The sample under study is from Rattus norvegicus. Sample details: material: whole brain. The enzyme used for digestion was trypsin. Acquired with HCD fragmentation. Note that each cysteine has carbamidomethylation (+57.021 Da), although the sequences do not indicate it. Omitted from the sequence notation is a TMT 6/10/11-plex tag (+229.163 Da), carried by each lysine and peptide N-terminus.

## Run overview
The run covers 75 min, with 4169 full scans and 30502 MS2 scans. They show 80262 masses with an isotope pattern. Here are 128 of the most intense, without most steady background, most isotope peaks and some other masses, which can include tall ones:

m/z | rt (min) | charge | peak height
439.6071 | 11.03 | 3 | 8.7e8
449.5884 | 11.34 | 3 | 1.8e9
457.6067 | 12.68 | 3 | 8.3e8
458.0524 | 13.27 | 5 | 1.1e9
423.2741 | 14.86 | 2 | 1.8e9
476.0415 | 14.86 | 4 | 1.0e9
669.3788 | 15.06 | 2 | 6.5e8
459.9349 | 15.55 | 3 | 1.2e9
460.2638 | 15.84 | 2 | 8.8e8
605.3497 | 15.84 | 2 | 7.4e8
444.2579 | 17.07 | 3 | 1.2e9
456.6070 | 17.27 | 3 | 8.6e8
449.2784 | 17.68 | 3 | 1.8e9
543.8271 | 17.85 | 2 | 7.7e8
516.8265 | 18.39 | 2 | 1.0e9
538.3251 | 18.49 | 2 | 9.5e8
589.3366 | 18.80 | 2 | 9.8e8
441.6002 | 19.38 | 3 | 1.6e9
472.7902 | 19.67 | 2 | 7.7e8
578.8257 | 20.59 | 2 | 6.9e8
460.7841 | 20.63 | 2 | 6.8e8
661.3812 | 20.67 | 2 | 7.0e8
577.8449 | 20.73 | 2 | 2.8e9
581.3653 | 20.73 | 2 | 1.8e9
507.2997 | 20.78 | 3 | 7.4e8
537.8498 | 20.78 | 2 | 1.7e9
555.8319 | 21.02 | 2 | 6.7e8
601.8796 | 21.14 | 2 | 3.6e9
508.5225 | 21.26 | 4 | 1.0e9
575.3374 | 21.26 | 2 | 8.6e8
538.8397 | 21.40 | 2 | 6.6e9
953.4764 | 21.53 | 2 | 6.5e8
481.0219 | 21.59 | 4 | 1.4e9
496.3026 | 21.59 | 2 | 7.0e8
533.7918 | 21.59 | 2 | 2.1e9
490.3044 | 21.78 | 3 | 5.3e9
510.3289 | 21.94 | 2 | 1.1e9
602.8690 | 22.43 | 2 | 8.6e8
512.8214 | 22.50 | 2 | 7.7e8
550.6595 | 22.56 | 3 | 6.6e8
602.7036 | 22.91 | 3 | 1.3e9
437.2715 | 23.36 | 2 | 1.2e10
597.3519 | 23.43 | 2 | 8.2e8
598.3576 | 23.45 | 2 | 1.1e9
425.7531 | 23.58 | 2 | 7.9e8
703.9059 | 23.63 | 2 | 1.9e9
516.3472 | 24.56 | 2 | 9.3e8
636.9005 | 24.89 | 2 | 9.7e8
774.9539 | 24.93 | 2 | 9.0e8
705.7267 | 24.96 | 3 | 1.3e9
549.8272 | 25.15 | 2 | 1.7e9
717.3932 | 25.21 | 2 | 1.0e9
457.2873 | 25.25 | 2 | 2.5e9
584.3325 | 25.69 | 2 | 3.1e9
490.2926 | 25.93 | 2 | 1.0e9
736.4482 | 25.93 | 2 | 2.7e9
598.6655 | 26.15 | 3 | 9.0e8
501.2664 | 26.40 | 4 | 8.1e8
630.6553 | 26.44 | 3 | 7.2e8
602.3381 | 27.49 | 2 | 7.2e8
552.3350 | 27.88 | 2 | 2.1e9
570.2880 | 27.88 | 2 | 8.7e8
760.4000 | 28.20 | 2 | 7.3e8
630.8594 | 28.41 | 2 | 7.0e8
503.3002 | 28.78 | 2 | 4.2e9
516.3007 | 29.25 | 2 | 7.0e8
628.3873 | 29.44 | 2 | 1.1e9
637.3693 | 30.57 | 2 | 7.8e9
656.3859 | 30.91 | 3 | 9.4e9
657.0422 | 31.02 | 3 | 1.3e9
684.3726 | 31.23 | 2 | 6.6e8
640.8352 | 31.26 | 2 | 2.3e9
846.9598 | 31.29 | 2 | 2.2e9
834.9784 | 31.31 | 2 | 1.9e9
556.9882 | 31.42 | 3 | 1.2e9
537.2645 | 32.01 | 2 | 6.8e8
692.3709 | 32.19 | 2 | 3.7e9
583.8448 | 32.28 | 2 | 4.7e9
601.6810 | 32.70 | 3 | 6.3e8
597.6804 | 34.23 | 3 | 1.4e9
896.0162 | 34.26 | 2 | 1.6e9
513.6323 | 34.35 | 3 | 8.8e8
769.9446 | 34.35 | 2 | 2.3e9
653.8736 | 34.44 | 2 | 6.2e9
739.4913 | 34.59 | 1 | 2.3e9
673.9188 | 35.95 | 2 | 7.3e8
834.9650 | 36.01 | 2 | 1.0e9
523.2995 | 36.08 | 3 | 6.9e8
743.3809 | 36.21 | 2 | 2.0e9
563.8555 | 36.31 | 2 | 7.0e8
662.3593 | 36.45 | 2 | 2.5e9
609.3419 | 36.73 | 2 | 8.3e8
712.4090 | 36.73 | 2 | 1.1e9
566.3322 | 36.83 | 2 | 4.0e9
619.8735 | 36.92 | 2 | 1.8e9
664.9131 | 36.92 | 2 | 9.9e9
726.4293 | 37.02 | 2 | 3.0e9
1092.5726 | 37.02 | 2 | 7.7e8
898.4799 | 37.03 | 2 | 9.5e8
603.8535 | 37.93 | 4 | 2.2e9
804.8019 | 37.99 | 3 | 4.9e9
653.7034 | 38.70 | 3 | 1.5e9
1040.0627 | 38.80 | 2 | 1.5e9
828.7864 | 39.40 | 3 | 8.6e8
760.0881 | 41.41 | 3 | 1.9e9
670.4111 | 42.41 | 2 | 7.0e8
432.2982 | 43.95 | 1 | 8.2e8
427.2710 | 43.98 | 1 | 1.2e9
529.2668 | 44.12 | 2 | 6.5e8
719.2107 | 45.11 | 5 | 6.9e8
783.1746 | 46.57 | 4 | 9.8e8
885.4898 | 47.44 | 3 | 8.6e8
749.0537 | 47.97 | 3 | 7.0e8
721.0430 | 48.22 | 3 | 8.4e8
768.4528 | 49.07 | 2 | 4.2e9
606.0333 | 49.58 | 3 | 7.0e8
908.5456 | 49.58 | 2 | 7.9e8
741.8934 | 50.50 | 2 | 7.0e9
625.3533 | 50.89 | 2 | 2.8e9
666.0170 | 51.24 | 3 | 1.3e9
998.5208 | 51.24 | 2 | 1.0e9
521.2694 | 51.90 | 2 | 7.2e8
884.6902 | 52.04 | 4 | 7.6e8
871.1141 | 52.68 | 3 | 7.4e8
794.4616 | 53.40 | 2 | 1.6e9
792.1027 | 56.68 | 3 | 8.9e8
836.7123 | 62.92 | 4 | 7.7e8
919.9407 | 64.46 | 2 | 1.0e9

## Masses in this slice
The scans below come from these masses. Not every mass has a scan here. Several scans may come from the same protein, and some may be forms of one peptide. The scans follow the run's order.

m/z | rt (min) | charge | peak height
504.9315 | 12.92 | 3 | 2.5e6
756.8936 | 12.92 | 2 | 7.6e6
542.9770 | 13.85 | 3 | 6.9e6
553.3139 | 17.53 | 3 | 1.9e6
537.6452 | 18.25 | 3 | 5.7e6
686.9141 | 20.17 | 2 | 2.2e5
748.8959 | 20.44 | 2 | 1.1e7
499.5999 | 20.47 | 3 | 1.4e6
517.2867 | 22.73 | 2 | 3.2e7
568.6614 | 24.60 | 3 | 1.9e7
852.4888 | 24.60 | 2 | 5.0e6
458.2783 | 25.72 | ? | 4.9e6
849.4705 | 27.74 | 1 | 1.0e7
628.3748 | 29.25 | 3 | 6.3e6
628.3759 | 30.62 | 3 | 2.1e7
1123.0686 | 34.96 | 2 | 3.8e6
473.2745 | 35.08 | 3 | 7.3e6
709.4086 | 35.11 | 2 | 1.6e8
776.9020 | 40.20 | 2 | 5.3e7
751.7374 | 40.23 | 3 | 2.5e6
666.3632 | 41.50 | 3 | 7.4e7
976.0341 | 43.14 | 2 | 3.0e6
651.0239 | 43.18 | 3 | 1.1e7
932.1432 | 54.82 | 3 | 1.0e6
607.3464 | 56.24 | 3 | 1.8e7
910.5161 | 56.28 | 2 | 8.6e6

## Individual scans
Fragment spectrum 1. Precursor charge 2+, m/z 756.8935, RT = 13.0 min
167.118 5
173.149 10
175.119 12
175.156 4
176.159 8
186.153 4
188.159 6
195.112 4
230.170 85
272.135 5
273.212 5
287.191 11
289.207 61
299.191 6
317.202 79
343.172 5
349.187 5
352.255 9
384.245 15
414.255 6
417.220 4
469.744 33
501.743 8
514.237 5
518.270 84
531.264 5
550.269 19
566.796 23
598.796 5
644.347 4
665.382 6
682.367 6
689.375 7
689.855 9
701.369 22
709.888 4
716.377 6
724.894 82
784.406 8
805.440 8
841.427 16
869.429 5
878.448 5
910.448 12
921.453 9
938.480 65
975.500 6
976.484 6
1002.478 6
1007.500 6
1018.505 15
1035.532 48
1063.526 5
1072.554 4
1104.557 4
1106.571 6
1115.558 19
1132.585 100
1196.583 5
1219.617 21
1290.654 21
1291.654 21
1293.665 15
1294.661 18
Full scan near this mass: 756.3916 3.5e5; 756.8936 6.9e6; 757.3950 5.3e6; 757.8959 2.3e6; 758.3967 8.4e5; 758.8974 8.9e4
Fragment ions: 175.119 y1; 230.170 tag ion; 272.135 y2-NH3; 289.207 a1; 317.202 b1; 349.187 int PPPG; 414.255 b2; 417.220 y3; 469.744 y9-CH4SO^2+; 501.743 y9^2+; 514.237 y4-NH3; 518.270 y10-CH4SO^2+; 531.264 y4; 550.269 y10^2+; 566.796 y11-CH4SO^2+; 598.796 y11^2+; 644.347 y5; 665.382 b5; 701.369 y6; 724.894 precursor-CH4SO^2+; 784.406 y7-CH4SO; 805.440 b7-CH4SO; 841.427 y8-CH4SO; 938.480 y9-CH4SO; 1002.478 y9; 1035.532 y10-CH4SO; 1132.585 y11-CH4SO; 1196.583 y11
Match: SPPPGM(ox)GLNQNR
Match probability: 99%

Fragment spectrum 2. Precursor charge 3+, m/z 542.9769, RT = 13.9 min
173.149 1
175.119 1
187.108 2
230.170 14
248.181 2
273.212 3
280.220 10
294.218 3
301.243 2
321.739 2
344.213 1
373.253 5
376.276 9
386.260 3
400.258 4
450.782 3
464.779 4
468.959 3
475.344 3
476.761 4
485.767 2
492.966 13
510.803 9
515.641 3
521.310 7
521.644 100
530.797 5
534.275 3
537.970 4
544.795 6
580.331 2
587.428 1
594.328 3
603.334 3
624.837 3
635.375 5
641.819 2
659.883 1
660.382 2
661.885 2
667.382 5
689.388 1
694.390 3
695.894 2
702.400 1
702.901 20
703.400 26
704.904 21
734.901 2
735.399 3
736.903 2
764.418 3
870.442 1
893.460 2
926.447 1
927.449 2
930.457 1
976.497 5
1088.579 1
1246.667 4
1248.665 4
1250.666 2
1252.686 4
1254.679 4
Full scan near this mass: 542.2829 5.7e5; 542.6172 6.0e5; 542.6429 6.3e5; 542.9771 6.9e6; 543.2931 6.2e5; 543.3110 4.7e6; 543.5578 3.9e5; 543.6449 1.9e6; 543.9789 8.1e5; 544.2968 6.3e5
Fragment ions: 230.170 tag ion; 294.218 b1^2+; 376.276 y1; 475.344 y2; 521.644 precursor-CH4SO^3+; 587.428 b1; 635.375 y3; 764.418 y4; 893.460 y5; 976.497 y6-CH4SO; 1088.579 b5-CH4SO
Match: KM(ox)EECVK
Match probability: 90%

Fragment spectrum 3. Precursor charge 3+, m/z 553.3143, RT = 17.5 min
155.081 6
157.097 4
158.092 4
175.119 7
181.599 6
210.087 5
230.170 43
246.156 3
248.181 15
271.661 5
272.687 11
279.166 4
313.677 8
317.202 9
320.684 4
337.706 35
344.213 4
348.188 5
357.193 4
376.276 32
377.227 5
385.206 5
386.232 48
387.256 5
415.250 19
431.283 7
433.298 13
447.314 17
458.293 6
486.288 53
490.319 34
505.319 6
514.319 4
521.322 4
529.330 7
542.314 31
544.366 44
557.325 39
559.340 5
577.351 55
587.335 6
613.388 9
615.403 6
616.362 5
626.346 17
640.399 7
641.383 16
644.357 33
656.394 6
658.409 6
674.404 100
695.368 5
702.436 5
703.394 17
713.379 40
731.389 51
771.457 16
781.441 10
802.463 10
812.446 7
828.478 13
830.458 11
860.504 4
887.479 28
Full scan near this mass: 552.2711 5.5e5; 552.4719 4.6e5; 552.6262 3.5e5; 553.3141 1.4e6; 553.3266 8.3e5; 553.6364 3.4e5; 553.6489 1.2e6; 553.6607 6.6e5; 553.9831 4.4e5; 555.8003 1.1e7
Fragment ions: 155.081 int GP; 157.097 int VG; 230.170 tag ion; 337.706 y5^2+; 344.213 b2; 376.276 y1; 377.227 y6-H2O^2+; 386.232 y6^2+; 387.256 a3; 415.250 b3; 433.298 y2; 458.293 a4; 486.288 b4; 490.319 y3; 529.330 a5; 557.325 b5; 559.340 y4-H2O; 577.351 y4; 616.362 a6; 626.346 b6-H2O; 644.357 b6; 656.394 y5-H2O; 674.404 y5; 703.394 a7; 713.379 b7-H2O; 731.389 b7; 771.457 y6; 802.463 a8; 812.446 b8-H2O; 828.478 y7; 830.458 b8; 887.479 b9
Match: GGAAASSVGPPSGGK
Match probability: 99%

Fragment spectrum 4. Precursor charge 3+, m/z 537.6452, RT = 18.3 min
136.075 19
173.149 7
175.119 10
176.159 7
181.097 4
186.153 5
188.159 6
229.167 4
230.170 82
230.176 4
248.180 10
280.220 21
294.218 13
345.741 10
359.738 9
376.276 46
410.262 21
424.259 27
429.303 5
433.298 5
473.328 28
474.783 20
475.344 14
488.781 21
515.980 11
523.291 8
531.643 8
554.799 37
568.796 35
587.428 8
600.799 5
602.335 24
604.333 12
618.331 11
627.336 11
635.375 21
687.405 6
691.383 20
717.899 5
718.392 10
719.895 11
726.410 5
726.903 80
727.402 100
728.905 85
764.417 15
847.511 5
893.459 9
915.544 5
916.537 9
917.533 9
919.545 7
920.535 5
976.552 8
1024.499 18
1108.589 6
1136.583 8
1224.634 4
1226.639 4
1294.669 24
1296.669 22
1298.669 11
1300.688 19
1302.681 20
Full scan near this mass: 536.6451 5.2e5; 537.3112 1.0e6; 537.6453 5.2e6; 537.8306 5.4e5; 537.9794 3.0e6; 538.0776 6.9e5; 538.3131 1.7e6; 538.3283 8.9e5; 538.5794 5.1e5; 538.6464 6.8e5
Against scan 2, this peptide measures about 16.00 Da lighter. Shared peaks include scan 2's b1, b1^2+, y1, y2, y3, y4 and y5.
Fragment ions: 230.170 tag ion; 294.218 b1^2+; 359.738 b2^2+; 376.276 y1; 424.259 b3^2+; 475.344 y2; 488.781 b4^2+; 531.643 precursor-H2O^3+; 568.796 b5^2+; 587.428 b1; 618.331 b6^2+; 635.375 y3; 764.417 y4; 847.511 b3; 893.459 y5; 976.552 b4; 1024.499 y6; 1108.589 a5; 1136.583 b5
Match: KMEECVK
Match probability: 99%

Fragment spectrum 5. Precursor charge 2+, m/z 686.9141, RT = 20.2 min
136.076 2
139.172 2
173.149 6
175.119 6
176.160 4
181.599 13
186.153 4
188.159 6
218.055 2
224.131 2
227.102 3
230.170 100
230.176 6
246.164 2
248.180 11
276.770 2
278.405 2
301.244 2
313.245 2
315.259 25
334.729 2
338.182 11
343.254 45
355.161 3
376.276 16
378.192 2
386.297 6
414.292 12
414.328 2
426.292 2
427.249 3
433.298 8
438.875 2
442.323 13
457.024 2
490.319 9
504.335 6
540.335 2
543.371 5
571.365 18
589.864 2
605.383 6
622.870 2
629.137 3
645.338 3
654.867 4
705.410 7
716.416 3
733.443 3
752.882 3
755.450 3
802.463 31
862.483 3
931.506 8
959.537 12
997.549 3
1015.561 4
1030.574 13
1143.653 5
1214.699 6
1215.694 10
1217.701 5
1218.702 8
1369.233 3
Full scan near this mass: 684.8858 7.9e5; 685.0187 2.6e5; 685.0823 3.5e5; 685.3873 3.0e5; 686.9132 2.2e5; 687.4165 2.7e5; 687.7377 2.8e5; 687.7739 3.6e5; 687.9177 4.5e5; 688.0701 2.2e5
Fragment ions: 230.170 tag ion; 315.259 a1; 343.254 b1; 376.276 y1; 414.328 a2; 442.323 b2; 490.319 y2; 543.371 a3; 571.365 b3; 705.410 y4; 755.450 b5; 802.463 y5; 931.506 y6; 997.549 b7; 1030.574 y7
Match: IVEPSQNK
Match probability: 99%

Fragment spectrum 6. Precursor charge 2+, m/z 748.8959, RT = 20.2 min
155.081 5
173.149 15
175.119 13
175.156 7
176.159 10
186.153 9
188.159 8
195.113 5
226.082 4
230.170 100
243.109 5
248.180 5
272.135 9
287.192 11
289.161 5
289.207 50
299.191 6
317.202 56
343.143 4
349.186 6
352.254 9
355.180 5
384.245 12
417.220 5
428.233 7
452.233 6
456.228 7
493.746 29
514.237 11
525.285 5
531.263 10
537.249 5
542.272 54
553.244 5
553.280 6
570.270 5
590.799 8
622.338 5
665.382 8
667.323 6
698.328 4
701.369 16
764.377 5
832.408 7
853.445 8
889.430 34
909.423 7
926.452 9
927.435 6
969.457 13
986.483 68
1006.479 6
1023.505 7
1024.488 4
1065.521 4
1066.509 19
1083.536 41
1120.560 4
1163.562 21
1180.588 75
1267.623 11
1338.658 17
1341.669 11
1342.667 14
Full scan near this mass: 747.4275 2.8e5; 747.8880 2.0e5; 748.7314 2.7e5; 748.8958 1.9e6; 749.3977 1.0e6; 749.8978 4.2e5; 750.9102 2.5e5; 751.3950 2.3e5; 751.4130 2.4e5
Against scan 1, the neutral mass is about 16.00 Da lighter. Shared peaks include that scan's b1, b5, y1, y3, y4 and y6. Shifted by that mass, divided by the ion's charge: scan 1's y9 to 986.483, y9^2+ to 493.746, y10^2+ to 542.272, y11 to 1180.588, y11^2+ to 590.799.
Fragment ions: 155.081 int PG; 175.119 y1; 195.113 int PP; 230.170 tag ion; 243.109 int NQ; 272.135 y2-NH3; 289.161 y2; 289.207 a1; 317.202 b1; 343.143 int PGMG; 349.186 int PPPG; 417.220 y3; 456.228 int PGMGL; 493.746 y9^2+; 514.237 y4-NH3; 531.263 y4; 537.249 int PPPGMG; 542.272 y10^2+; 553.280 int PPGMGL; 570.270 int PGMGLN; 590.799 y11^2+; 665.382 b5; 701.369 y6; 832.408 y7; 853.445 b7; 889.430 y8; 969.457 y9-NH3; 986.483 y9; 1066.509 y10-NH3; 1083.536 y10; 1163.562 y11-NH3; 1180.588 y11
Match: SPPPGMGLNQNR
Match probability: 99%

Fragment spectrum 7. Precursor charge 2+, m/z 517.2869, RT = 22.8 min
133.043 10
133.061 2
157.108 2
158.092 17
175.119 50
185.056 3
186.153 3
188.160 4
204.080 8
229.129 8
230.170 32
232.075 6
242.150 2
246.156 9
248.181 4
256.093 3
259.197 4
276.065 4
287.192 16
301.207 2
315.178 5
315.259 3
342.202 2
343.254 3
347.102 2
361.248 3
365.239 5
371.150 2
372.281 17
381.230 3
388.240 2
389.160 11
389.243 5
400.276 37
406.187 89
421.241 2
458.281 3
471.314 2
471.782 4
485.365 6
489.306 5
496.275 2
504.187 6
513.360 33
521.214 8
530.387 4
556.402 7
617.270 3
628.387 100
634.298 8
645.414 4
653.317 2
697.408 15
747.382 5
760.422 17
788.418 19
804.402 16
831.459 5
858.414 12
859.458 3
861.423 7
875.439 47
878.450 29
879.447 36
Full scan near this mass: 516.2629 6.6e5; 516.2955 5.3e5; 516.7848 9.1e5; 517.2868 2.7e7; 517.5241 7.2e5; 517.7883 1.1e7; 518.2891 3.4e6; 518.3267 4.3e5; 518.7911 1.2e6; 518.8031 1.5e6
Fragment ions: 133.043 Imm-C(cam); 157.108 y1-H2O; 158.092 y1-NH3; 175.119 y1; 204.080 int CA-CO; 229.129 y2-NH3; 230.170 tag ion; 232.075 int CA; 246.156 y2; 259.197 a1; 276.065 int DC; 287.192 b1; 342.202 int LLD; 347.102 int DCA; 372.281 a2; 389.160 y3-NH3; 400.276 b2; 406.187 y3; 485.365 a3; 504.187 y4-NH3; 513.360 b3; 521.214 y4; 617.270 y5-NH3; 628.387 b4; 634.298 y5; 747.382 y6; 760.422 a5; 788.418 b5; 831.459 a6; 859.458 b6
Match: GLLDCAR
Match probability: 99%

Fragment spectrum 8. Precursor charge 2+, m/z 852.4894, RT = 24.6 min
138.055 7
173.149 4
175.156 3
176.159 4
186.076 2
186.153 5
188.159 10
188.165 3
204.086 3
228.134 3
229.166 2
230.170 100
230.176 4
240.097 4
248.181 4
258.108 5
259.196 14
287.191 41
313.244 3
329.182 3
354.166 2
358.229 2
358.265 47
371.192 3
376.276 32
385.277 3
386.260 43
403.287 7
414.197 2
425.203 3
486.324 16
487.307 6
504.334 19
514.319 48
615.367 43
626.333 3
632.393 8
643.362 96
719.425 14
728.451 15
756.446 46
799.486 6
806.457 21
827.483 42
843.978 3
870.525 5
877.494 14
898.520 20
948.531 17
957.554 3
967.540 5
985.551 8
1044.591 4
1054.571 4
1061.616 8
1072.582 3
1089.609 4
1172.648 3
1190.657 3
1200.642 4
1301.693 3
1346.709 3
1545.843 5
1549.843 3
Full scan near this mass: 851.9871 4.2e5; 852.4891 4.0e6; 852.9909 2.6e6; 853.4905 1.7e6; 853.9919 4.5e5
Fragment ions: 228.134 int VQ; 230.170 tag ion; 240.097 int QE-H2O; 258.108 int QE; 259.196 a1; 287.191 b1; 358.265 a2; 371.192 int QEL; 376.276 y1; 386.260 b2; 486.324 a3; 487.307 y2-NH3; 504.334 y2; 514.319 b3; 615.367 y3-NH3; 626.333 b4-NH3; 632.393 y3; 643.362 b4; 719.425 y4; 728.451 a5; 756.446 b5; 799.486 a6; 806.457 y5; 827.483 b6; 843.978 precursor-NH3^2+; 870.525 a7; 877.494 y6; 898.520 b7; 948.531 y7; 957.554 a8; 967.540 b8-H2O; 985.551 b8; 1044.591 y8-NH3; 1054.571 b9-H2O; 1061.616 y8; 1072.582 b9; 1172.648 y9-H2O; 1190.657 y9; 1200.642 b10; 1301.693 y10-NH3
Match: GVQELAASSQQK
Match probability: 99%

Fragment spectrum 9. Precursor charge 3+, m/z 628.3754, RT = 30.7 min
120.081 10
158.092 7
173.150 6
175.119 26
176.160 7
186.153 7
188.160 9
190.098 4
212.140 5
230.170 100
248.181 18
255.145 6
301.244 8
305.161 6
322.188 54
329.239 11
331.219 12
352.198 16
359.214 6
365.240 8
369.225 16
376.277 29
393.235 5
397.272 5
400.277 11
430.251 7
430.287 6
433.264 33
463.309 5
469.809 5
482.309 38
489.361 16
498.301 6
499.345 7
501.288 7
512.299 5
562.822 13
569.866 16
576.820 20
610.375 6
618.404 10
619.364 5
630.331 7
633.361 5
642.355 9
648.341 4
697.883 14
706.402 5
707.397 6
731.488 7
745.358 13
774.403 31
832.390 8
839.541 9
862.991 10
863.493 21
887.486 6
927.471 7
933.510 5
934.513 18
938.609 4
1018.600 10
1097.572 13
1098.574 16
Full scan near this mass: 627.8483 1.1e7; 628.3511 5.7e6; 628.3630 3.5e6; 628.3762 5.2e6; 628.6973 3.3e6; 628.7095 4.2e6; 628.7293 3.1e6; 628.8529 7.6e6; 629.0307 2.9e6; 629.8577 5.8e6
Fragment ions: 230.170 tag ion; 365.240 a1; 376.277 y1; 393.235 b1; 433.264 b3^2+; 489.361 y2; 501.288 y7-NH3^2+; 512.299 b5^2+; 576.820 b6^2+; 618.404 y3; 633.361 b7^2+; 697.883 b8^2+; 731.488 y4; 1018.600 y7
Match: YKDGTELELK
Match probability: 99%

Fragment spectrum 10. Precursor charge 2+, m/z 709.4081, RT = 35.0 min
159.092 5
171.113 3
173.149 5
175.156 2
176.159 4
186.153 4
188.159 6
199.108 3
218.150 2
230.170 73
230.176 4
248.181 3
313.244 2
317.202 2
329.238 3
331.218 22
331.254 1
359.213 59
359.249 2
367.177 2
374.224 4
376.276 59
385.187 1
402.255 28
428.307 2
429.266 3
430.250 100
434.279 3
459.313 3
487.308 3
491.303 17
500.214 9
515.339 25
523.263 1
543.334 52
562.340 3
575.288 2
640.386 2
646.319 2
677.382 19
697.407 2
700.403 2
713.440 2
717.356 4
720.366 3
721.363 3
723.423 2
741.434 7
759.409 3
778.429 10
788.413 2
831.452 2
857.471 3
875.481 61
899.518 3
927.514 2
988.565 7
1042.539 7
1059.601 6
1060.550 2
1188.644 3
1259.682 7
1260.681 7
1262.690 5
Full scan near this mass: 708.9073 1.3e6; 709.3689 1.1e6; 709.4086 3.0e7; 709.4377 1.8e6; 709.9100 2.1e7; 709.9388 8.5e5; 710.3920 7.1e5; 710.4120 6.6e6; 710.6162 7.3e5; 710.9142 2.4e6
Fragment ions: 159.092 Imm-W; 171.113 int PT-CO; 199.108 int PT; 230.170 tag ion; 331.218 a1; 359.213 b1; 359.249 y1-NH3; 367.177 int PTW-H2O; 376.276 y1; 385.187 int PTW; 402.255 a2; 430.250 b2; 491.303 y2; 500.214 int PTWD; 515.339 a3; 543.334 b3; 640.386 b4; 677.382 y3; 700.403 precursor-H2O^2+; 713.440 a5; 723.423 b5-H2O; 741.434 b5; 778.429 y4; 857.471 y5-H2O; 875.481 y5; 899.518 a6; 927.514 b6; 988.565 y6; 1042.539 b7; 1059.601 y7
Match: EALPTWDK
Match probability: 99%

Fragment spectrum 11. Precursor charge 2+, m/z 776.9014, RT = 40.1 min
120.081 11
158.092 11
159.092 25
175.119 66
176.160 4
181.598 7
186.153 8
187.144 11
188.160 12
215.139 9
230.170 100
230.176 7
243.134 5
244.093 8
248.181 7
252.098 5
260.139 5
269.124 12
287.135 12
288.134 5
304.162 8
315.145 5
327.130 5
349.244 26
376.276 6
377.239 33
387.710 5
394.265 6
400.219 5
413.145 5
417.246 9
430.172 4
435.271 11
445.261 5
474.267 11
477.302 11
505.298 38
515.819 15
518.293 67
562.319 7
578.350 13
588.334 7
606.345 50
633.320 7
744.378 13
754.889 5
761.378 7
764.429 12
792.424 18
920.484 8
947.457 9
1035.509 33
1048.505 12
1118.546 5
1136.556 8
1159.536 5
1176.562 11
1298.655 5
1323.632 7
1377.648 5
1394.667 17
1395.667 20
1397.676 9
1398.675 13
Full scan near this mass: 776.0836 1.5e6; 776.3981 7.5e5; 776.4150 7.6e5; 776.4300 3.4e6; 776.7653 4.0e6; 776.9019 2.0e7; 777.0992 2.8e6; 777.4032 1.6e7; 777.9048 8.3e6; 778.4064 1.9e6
Fragment ions: 120.081 Imm-F; 158.092 y1-NH3; 159.092 Imm-W; 175.119 y1; 187.144 int TL-CO; 215.139 int TL; 230.170 tag ion; 243.134 int LE; 244.093 int QD; 260.139 int TW-CO; 287.135 y2-NH3; 288.134 int TW; 304.162 y2; 315.145 int WQ; 349.244 a1; 377.239 b1; 400.219 y3-NH3; 417.246 y3; 430.172 int WQD; 477.302 a2; 505.298 b2; 518.293 y4; 578.350 a3; 588.334 b3-H2O; 606.345 b3; 633.320 y5; 761.378 y6; 764.429 a4; 792.424 b4; 920.484 b5; 947.457 y7; 1035.509 b6; 1048.505 y8; 1118.546 b7-H2O; 1136.556 b7; 1159.536 y9-NH3; 1176.562 y9
Match: FQTWQDTLER
Match probability: 99%

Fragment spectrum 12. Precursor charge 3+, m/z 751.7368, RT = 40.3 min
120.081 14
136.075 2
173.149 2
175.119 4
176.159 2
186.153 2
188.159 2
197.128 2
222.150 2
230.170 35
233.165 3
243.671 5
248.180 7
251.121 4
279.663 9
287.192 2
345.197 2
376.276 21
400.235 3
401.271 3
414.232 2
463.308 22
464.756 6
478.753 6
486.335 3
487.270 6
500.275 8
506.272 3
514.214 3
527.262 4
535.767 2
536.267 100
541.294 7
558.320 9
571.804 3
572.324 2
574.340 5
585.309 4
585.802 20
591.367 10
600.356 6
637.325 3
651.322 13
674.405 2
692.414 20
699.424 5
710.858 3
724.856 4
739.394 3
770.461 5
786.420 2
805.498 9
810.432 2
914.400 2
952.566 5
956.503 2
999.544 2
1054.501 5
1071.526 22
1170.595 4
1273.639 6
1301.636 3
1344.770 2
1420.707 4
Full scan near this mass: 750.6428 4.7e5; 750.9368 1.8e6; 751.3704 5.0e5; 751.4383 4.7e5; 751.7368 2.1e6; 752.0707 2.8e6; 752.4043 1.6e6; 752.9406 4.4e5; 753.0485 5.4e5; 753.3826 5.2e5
Fragment ions: 120.081 Imm-F; 222.150 b2^2+; 230.170 tag ion; 279.663 b3^2+; 287.192 b1; 376.276 y1; 414.232 b6^2+; 463.308 y2; 478.753 b7^2+; 514.214 int PTAED; 527.262 b8-H2O^2+; 536.267 b8^2+; 541.294 b3-NH3; 558.320 b3; 574.340 y3-NH3; 585.802 b9^2+; 591.367 y3; 651.322 b10^2+; 674.405 y4-H2O; 692.414 y4; 724.856 b11^2+; 739.394 b5-NH3; 805.498 y5; 810.432 b6-NH3; 952.566 y6; 956.503 b7; 1054.501 b8-NH3; 1071.526 b8; 1170.595 b9; 1273.639 a10; 1301.636 b10
Match: GRDPTAEDVMFLTQSK
Match probability: 99%

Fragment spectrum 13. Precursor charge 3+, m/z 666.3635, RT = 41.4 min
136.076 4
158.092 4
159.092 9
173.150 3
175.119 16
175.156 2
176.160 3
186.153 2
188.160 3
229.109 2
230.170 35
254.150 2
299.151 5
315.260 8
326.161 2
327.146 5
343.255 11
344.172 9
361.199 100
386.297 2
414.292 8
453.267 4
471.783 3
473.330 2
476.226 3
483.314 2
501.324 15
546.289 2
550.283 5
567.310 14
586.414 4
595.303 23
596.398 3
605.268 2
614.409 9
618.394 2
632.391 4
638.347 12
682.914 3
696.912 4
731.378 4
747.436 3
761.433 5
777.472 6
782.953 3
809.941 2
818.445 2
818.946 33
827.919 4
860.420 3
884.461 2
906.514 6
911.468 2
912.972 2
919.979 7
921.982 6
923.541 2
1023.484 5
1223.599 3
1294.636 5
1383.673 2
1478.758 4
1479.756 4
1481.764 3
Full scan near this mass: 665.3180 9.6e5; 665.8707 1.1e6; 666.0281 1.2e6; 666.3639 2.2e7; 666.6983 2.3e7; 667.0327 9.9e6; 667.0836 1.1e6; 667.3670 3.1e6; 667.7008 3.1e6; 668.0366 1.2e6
Fragment ions: 136.076 Imm-Y; 158.092 y1-NH3; 159.092 Imm-W; 175.119 y1; 230.170 tag ion; 315.260 a1; 343.255 b1; 344.172 y2-NH3; 361.199 y2; 386.297 a2; 414.292 b2; 473.330 a3; 476.226 y3; 483.314 b3-H2O; 501.324 b3; 546.289 y6^2+; 586.414 a4; 596.398 b4-H2O; 605.268 y4; 614.409 b4; 632.391 b7^2+; 696.912 b8^2+; 731.378 int KEED; 761.433 b9^2+; 777.472 b5; 809.941 b10-H2O^2+; 818.946 b10^2+; 827.919 y11^2+; 906.514 b6; 1383.673 y8; 1478.758 y9-H2O; 1479.756 y9-H2O isotope
Match: LASIYEKEEDWR
Match probability: 99%

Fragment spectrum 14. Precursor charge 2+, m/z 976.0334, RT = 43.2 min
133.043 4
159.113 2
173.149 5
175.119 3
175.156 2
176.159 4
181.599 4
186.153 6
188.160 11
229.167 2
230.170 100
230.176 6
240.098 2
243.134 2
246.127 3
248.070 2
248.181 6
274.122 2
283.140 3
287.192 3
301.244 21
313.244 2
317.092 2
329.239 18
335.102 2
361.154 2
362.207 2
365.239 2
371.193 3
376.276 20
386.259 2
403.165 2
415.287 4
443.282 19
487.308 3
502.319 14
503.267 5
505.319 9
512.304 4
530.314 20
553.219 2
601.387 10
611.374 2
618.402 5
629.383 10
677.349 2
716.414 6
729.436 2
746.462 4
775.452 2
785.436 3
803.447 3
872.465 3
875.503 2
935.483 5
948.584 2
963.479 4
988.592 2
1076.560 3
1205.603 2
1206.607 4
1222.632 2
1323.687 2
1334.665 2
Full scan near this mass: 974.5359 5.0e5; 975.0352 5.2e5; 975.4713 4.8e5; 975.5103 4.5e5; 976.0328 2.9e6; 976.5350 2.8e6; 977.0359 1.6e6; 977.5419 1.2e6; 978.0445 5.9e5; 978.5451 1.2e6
Fragment ions: 133.043 Imm-C(cam); 230.170 tag ion; 243.134 int LE; 246.127 int CL-CO; 248.070 int SC; 274.122 int CL; 301.244 a1; 317.092 int SSC-H2O; 329.239 b1; 335.102 int SSC; 361.154 int SCL; 371.193 int LEQ; 376.276 y1; 403.165 int CLE; 415.287 a2; 443.282 b2; 487.308 y2-H2O; 502.319 a3; 505.319 y2; 512.304 b3-H2O; 530.314 b3; 601.387 a4; 611.374 b4-H2O; 618.402 y3; 629.383 b4; 716.414 b5; 729.436 y4-NH3; 746.462 y4; 775.452 a6; 785.436 b6-H2O; 803.447 b6; 875.503 y5; 935.483 a7; 963.479 b7; 988.592 y6; 1076.560 b8; 1205.603 b9
Match: VNSVSSCLEQLEK
Match probability: 99%

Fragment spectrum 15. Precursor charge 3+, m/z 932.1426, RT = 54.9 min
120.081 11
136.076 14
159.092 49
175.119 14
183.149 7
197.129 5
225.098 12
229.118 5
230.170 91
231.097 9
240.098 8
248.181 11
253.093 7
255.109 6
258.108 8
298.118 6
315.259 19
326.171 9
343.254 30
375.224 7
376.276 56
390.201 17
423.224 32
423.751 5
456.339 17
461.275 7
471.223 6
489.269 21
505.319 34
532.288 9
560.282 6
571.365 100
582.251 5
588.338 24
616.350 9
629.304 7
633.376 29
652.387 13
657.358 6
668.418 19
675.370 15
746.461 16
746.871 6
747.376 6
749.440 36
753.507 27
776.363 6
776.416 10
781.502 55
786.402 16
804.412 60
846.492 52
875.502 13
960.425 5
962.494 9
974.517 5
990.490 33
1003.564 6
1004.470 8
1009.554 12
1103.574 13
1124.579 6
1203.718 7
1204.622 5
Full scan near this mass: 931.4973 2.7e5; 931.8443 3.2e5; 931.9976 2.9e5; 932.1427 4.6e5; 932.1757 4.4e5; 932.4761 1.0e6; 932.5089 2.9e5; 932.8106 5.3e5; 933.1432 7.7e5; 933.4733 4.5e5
Fragment ions: 159.092 Imm-W; 230.170 tag ion; 376.276 y1; 390.201 b1; 461.275 a2; 489.269 b2; 505.319 y2; 588.338 b3; 616.350 y3-NH3; 633.376 y3; 657.358 b4-H2O; 675.370 b4; 746.461 y4; 776.416 a5; 786.402 b5-H2O; 804.412 b5; 875.502 y5; 962.494 a6; 990.490 b6; 1003.564 y6; 1103.574 b7; 1204.622 b8
Match: CVVSEWITEQGSWQEIQEK
Match probability: 99%
Apparently also in the isolation window: IIDPLPPIDHSEIDYPPFEK, 3+, precursor 931.84. Ions: 456.339 b2; 571.365 b3; 652.387 y3; 668.418 b4; 749.440 y4; 781.502 b5; 846.492 y5; 1009.554 y6; 1124.579 y7; 1203.718 b9

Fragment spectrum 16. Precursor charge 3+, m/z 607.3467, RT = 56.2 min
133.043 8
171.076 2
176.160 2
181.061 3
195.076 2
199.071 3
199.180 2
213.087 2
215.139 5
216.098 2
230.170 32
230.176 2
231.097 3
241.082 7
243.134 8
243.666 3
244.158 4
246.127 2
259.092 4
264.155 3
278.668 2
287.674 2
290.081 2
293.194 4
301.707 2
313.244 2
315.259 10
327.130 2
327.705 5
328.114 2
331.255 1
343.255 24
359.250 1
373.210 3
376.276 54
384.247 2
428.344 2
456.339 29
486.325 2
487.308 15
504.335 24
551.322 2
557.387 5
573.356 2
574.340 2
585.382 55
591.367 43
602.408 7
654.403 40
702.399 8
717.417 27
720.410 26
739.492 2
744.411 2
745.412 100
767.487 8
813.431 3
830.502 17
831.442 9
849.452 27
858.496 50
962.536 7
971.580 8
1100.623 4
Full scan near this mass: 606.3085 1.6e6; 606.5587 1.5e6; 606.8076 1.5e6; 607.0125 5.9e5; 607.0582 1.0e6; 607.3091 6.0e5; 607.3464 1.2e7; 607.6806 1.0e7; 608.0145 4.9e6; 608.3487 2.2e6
Fragment ions: 133.043 Imm-C(cam); 215.139 int IE-CO; 216.098 int SQ; 230.170 tag ion; 231.097 int EE-CO; 241.082 int EE-H2O; 243.134 int IE; 244.158 y2-NH3^2+; 259.092 int EE; 287.674 y3-NH3^2+; 290.081 int EC; 315.259 a1; 343.255 b1; 359.250 y1-NH3; 376.276 y1; 428.344 a2; 456.339 b2; 486.325 y2-H2O; 487.308 y2-NH3; 504.335 y2; 557.387 a3; 573.356 y3-H2O; 574.340 y3-NH3; 585.382 b3; 591.367 y3; 702.399 y4-H2O; 717.417 a4; 720.410 y4; 745.412 b4; 830.502 a5; 831.442 y5-H2O; 849.452 y5; 858.496 b5; 962.536 y6; 971.580 b6; 1100.623 b7
Match: IIECIIEESQK
Match probability: 99%

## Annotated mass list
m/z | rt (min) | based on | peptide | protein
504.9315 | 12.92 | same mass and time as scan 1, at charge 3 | SPPPGM(ox)GLNQNR | Sfpq
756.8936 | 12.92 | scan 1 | SPPPGM(ox)GLNQNR | Sfpq
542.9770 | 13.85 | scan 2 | KM(ox)EECVK | Kcnd2
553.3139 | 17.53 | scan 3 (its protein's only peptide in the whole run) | GGAAASSVGPPSGGK | Atn1 (rests on one peptide)
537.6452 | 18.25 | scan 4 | KMEECVK | Kcnd2
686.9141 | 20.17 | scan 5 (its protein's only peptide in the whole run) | IVEPSQNK | Znhit3 (rests on one peptide)
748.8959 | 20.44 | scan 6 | SPPPGMGLNQNR | Sfpq
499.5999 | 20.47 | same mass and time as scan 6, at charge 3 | SPPPGMGLNQNR | Sfpq
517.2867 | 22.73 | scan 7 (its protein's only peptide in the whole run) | GLLDCAR | Slc25a41 (rests on one peptide)
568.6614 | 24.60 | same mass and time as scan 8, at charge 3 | GVQELAASSQQK | Calcoco1
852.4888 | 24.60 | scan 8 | GVQELAASSQQK | Calcoco1
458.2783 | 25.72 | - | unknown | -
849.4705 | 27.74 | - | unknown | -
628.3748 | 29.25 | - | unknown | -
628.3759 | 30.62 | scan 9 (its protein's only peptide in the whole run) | YKDGTELELK | Lbr (rests on one peptide)
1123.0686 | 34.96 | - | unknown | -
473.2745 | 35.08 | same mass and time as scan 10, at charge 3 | EALPTWDK | Cops4
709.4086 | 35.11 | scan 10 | EALPTWDK | Cops4
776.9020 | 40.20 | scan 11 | FQTWQDTLER | Kcnd2
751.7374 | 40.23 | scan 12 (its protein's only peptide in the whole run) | GRDPTAEDVMFLTQSK | Sash1 (rests on one peptide)
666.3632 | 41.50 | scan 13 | LASIYEKEEDWR | Cops4
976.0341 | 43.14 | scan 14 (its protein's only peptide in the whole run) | VNSVSSCLEQLEK | Hip1 (rests on one peptide)
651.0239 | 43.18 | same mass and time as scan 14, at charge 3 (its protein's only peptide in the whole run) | VNSVSSCLEQLEK | Hip1 (rests on one peptide)
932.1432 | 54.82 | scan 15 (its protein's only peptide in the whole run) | CVVSEWITEQGSWQEIQEK | Ptgfrn (rests on one peptide)
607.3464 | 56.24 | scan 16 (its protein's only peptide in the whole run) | IIECIIEESQK | Wdr44 (rests on one peptide)
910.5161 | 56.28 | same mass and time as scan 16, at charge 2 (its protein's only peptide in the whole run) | IIECIIEESQK | Wdr44 (rests on one peptide)

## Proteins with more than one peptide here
- Scans 2, 4 and 11: 2 peptides of A-type voltage-gated potassium channel KCND2 (Kcnd2, Q63881). These scans cover residues 52-61 and 579-585 of its 630 residues.
- Scans 10 and 13: 2 peptides of COP9 signalosome complex subunit 4 (Cops4, Q68FS2). These scans cover residues 110-121 and 365-372 of its 406 residues.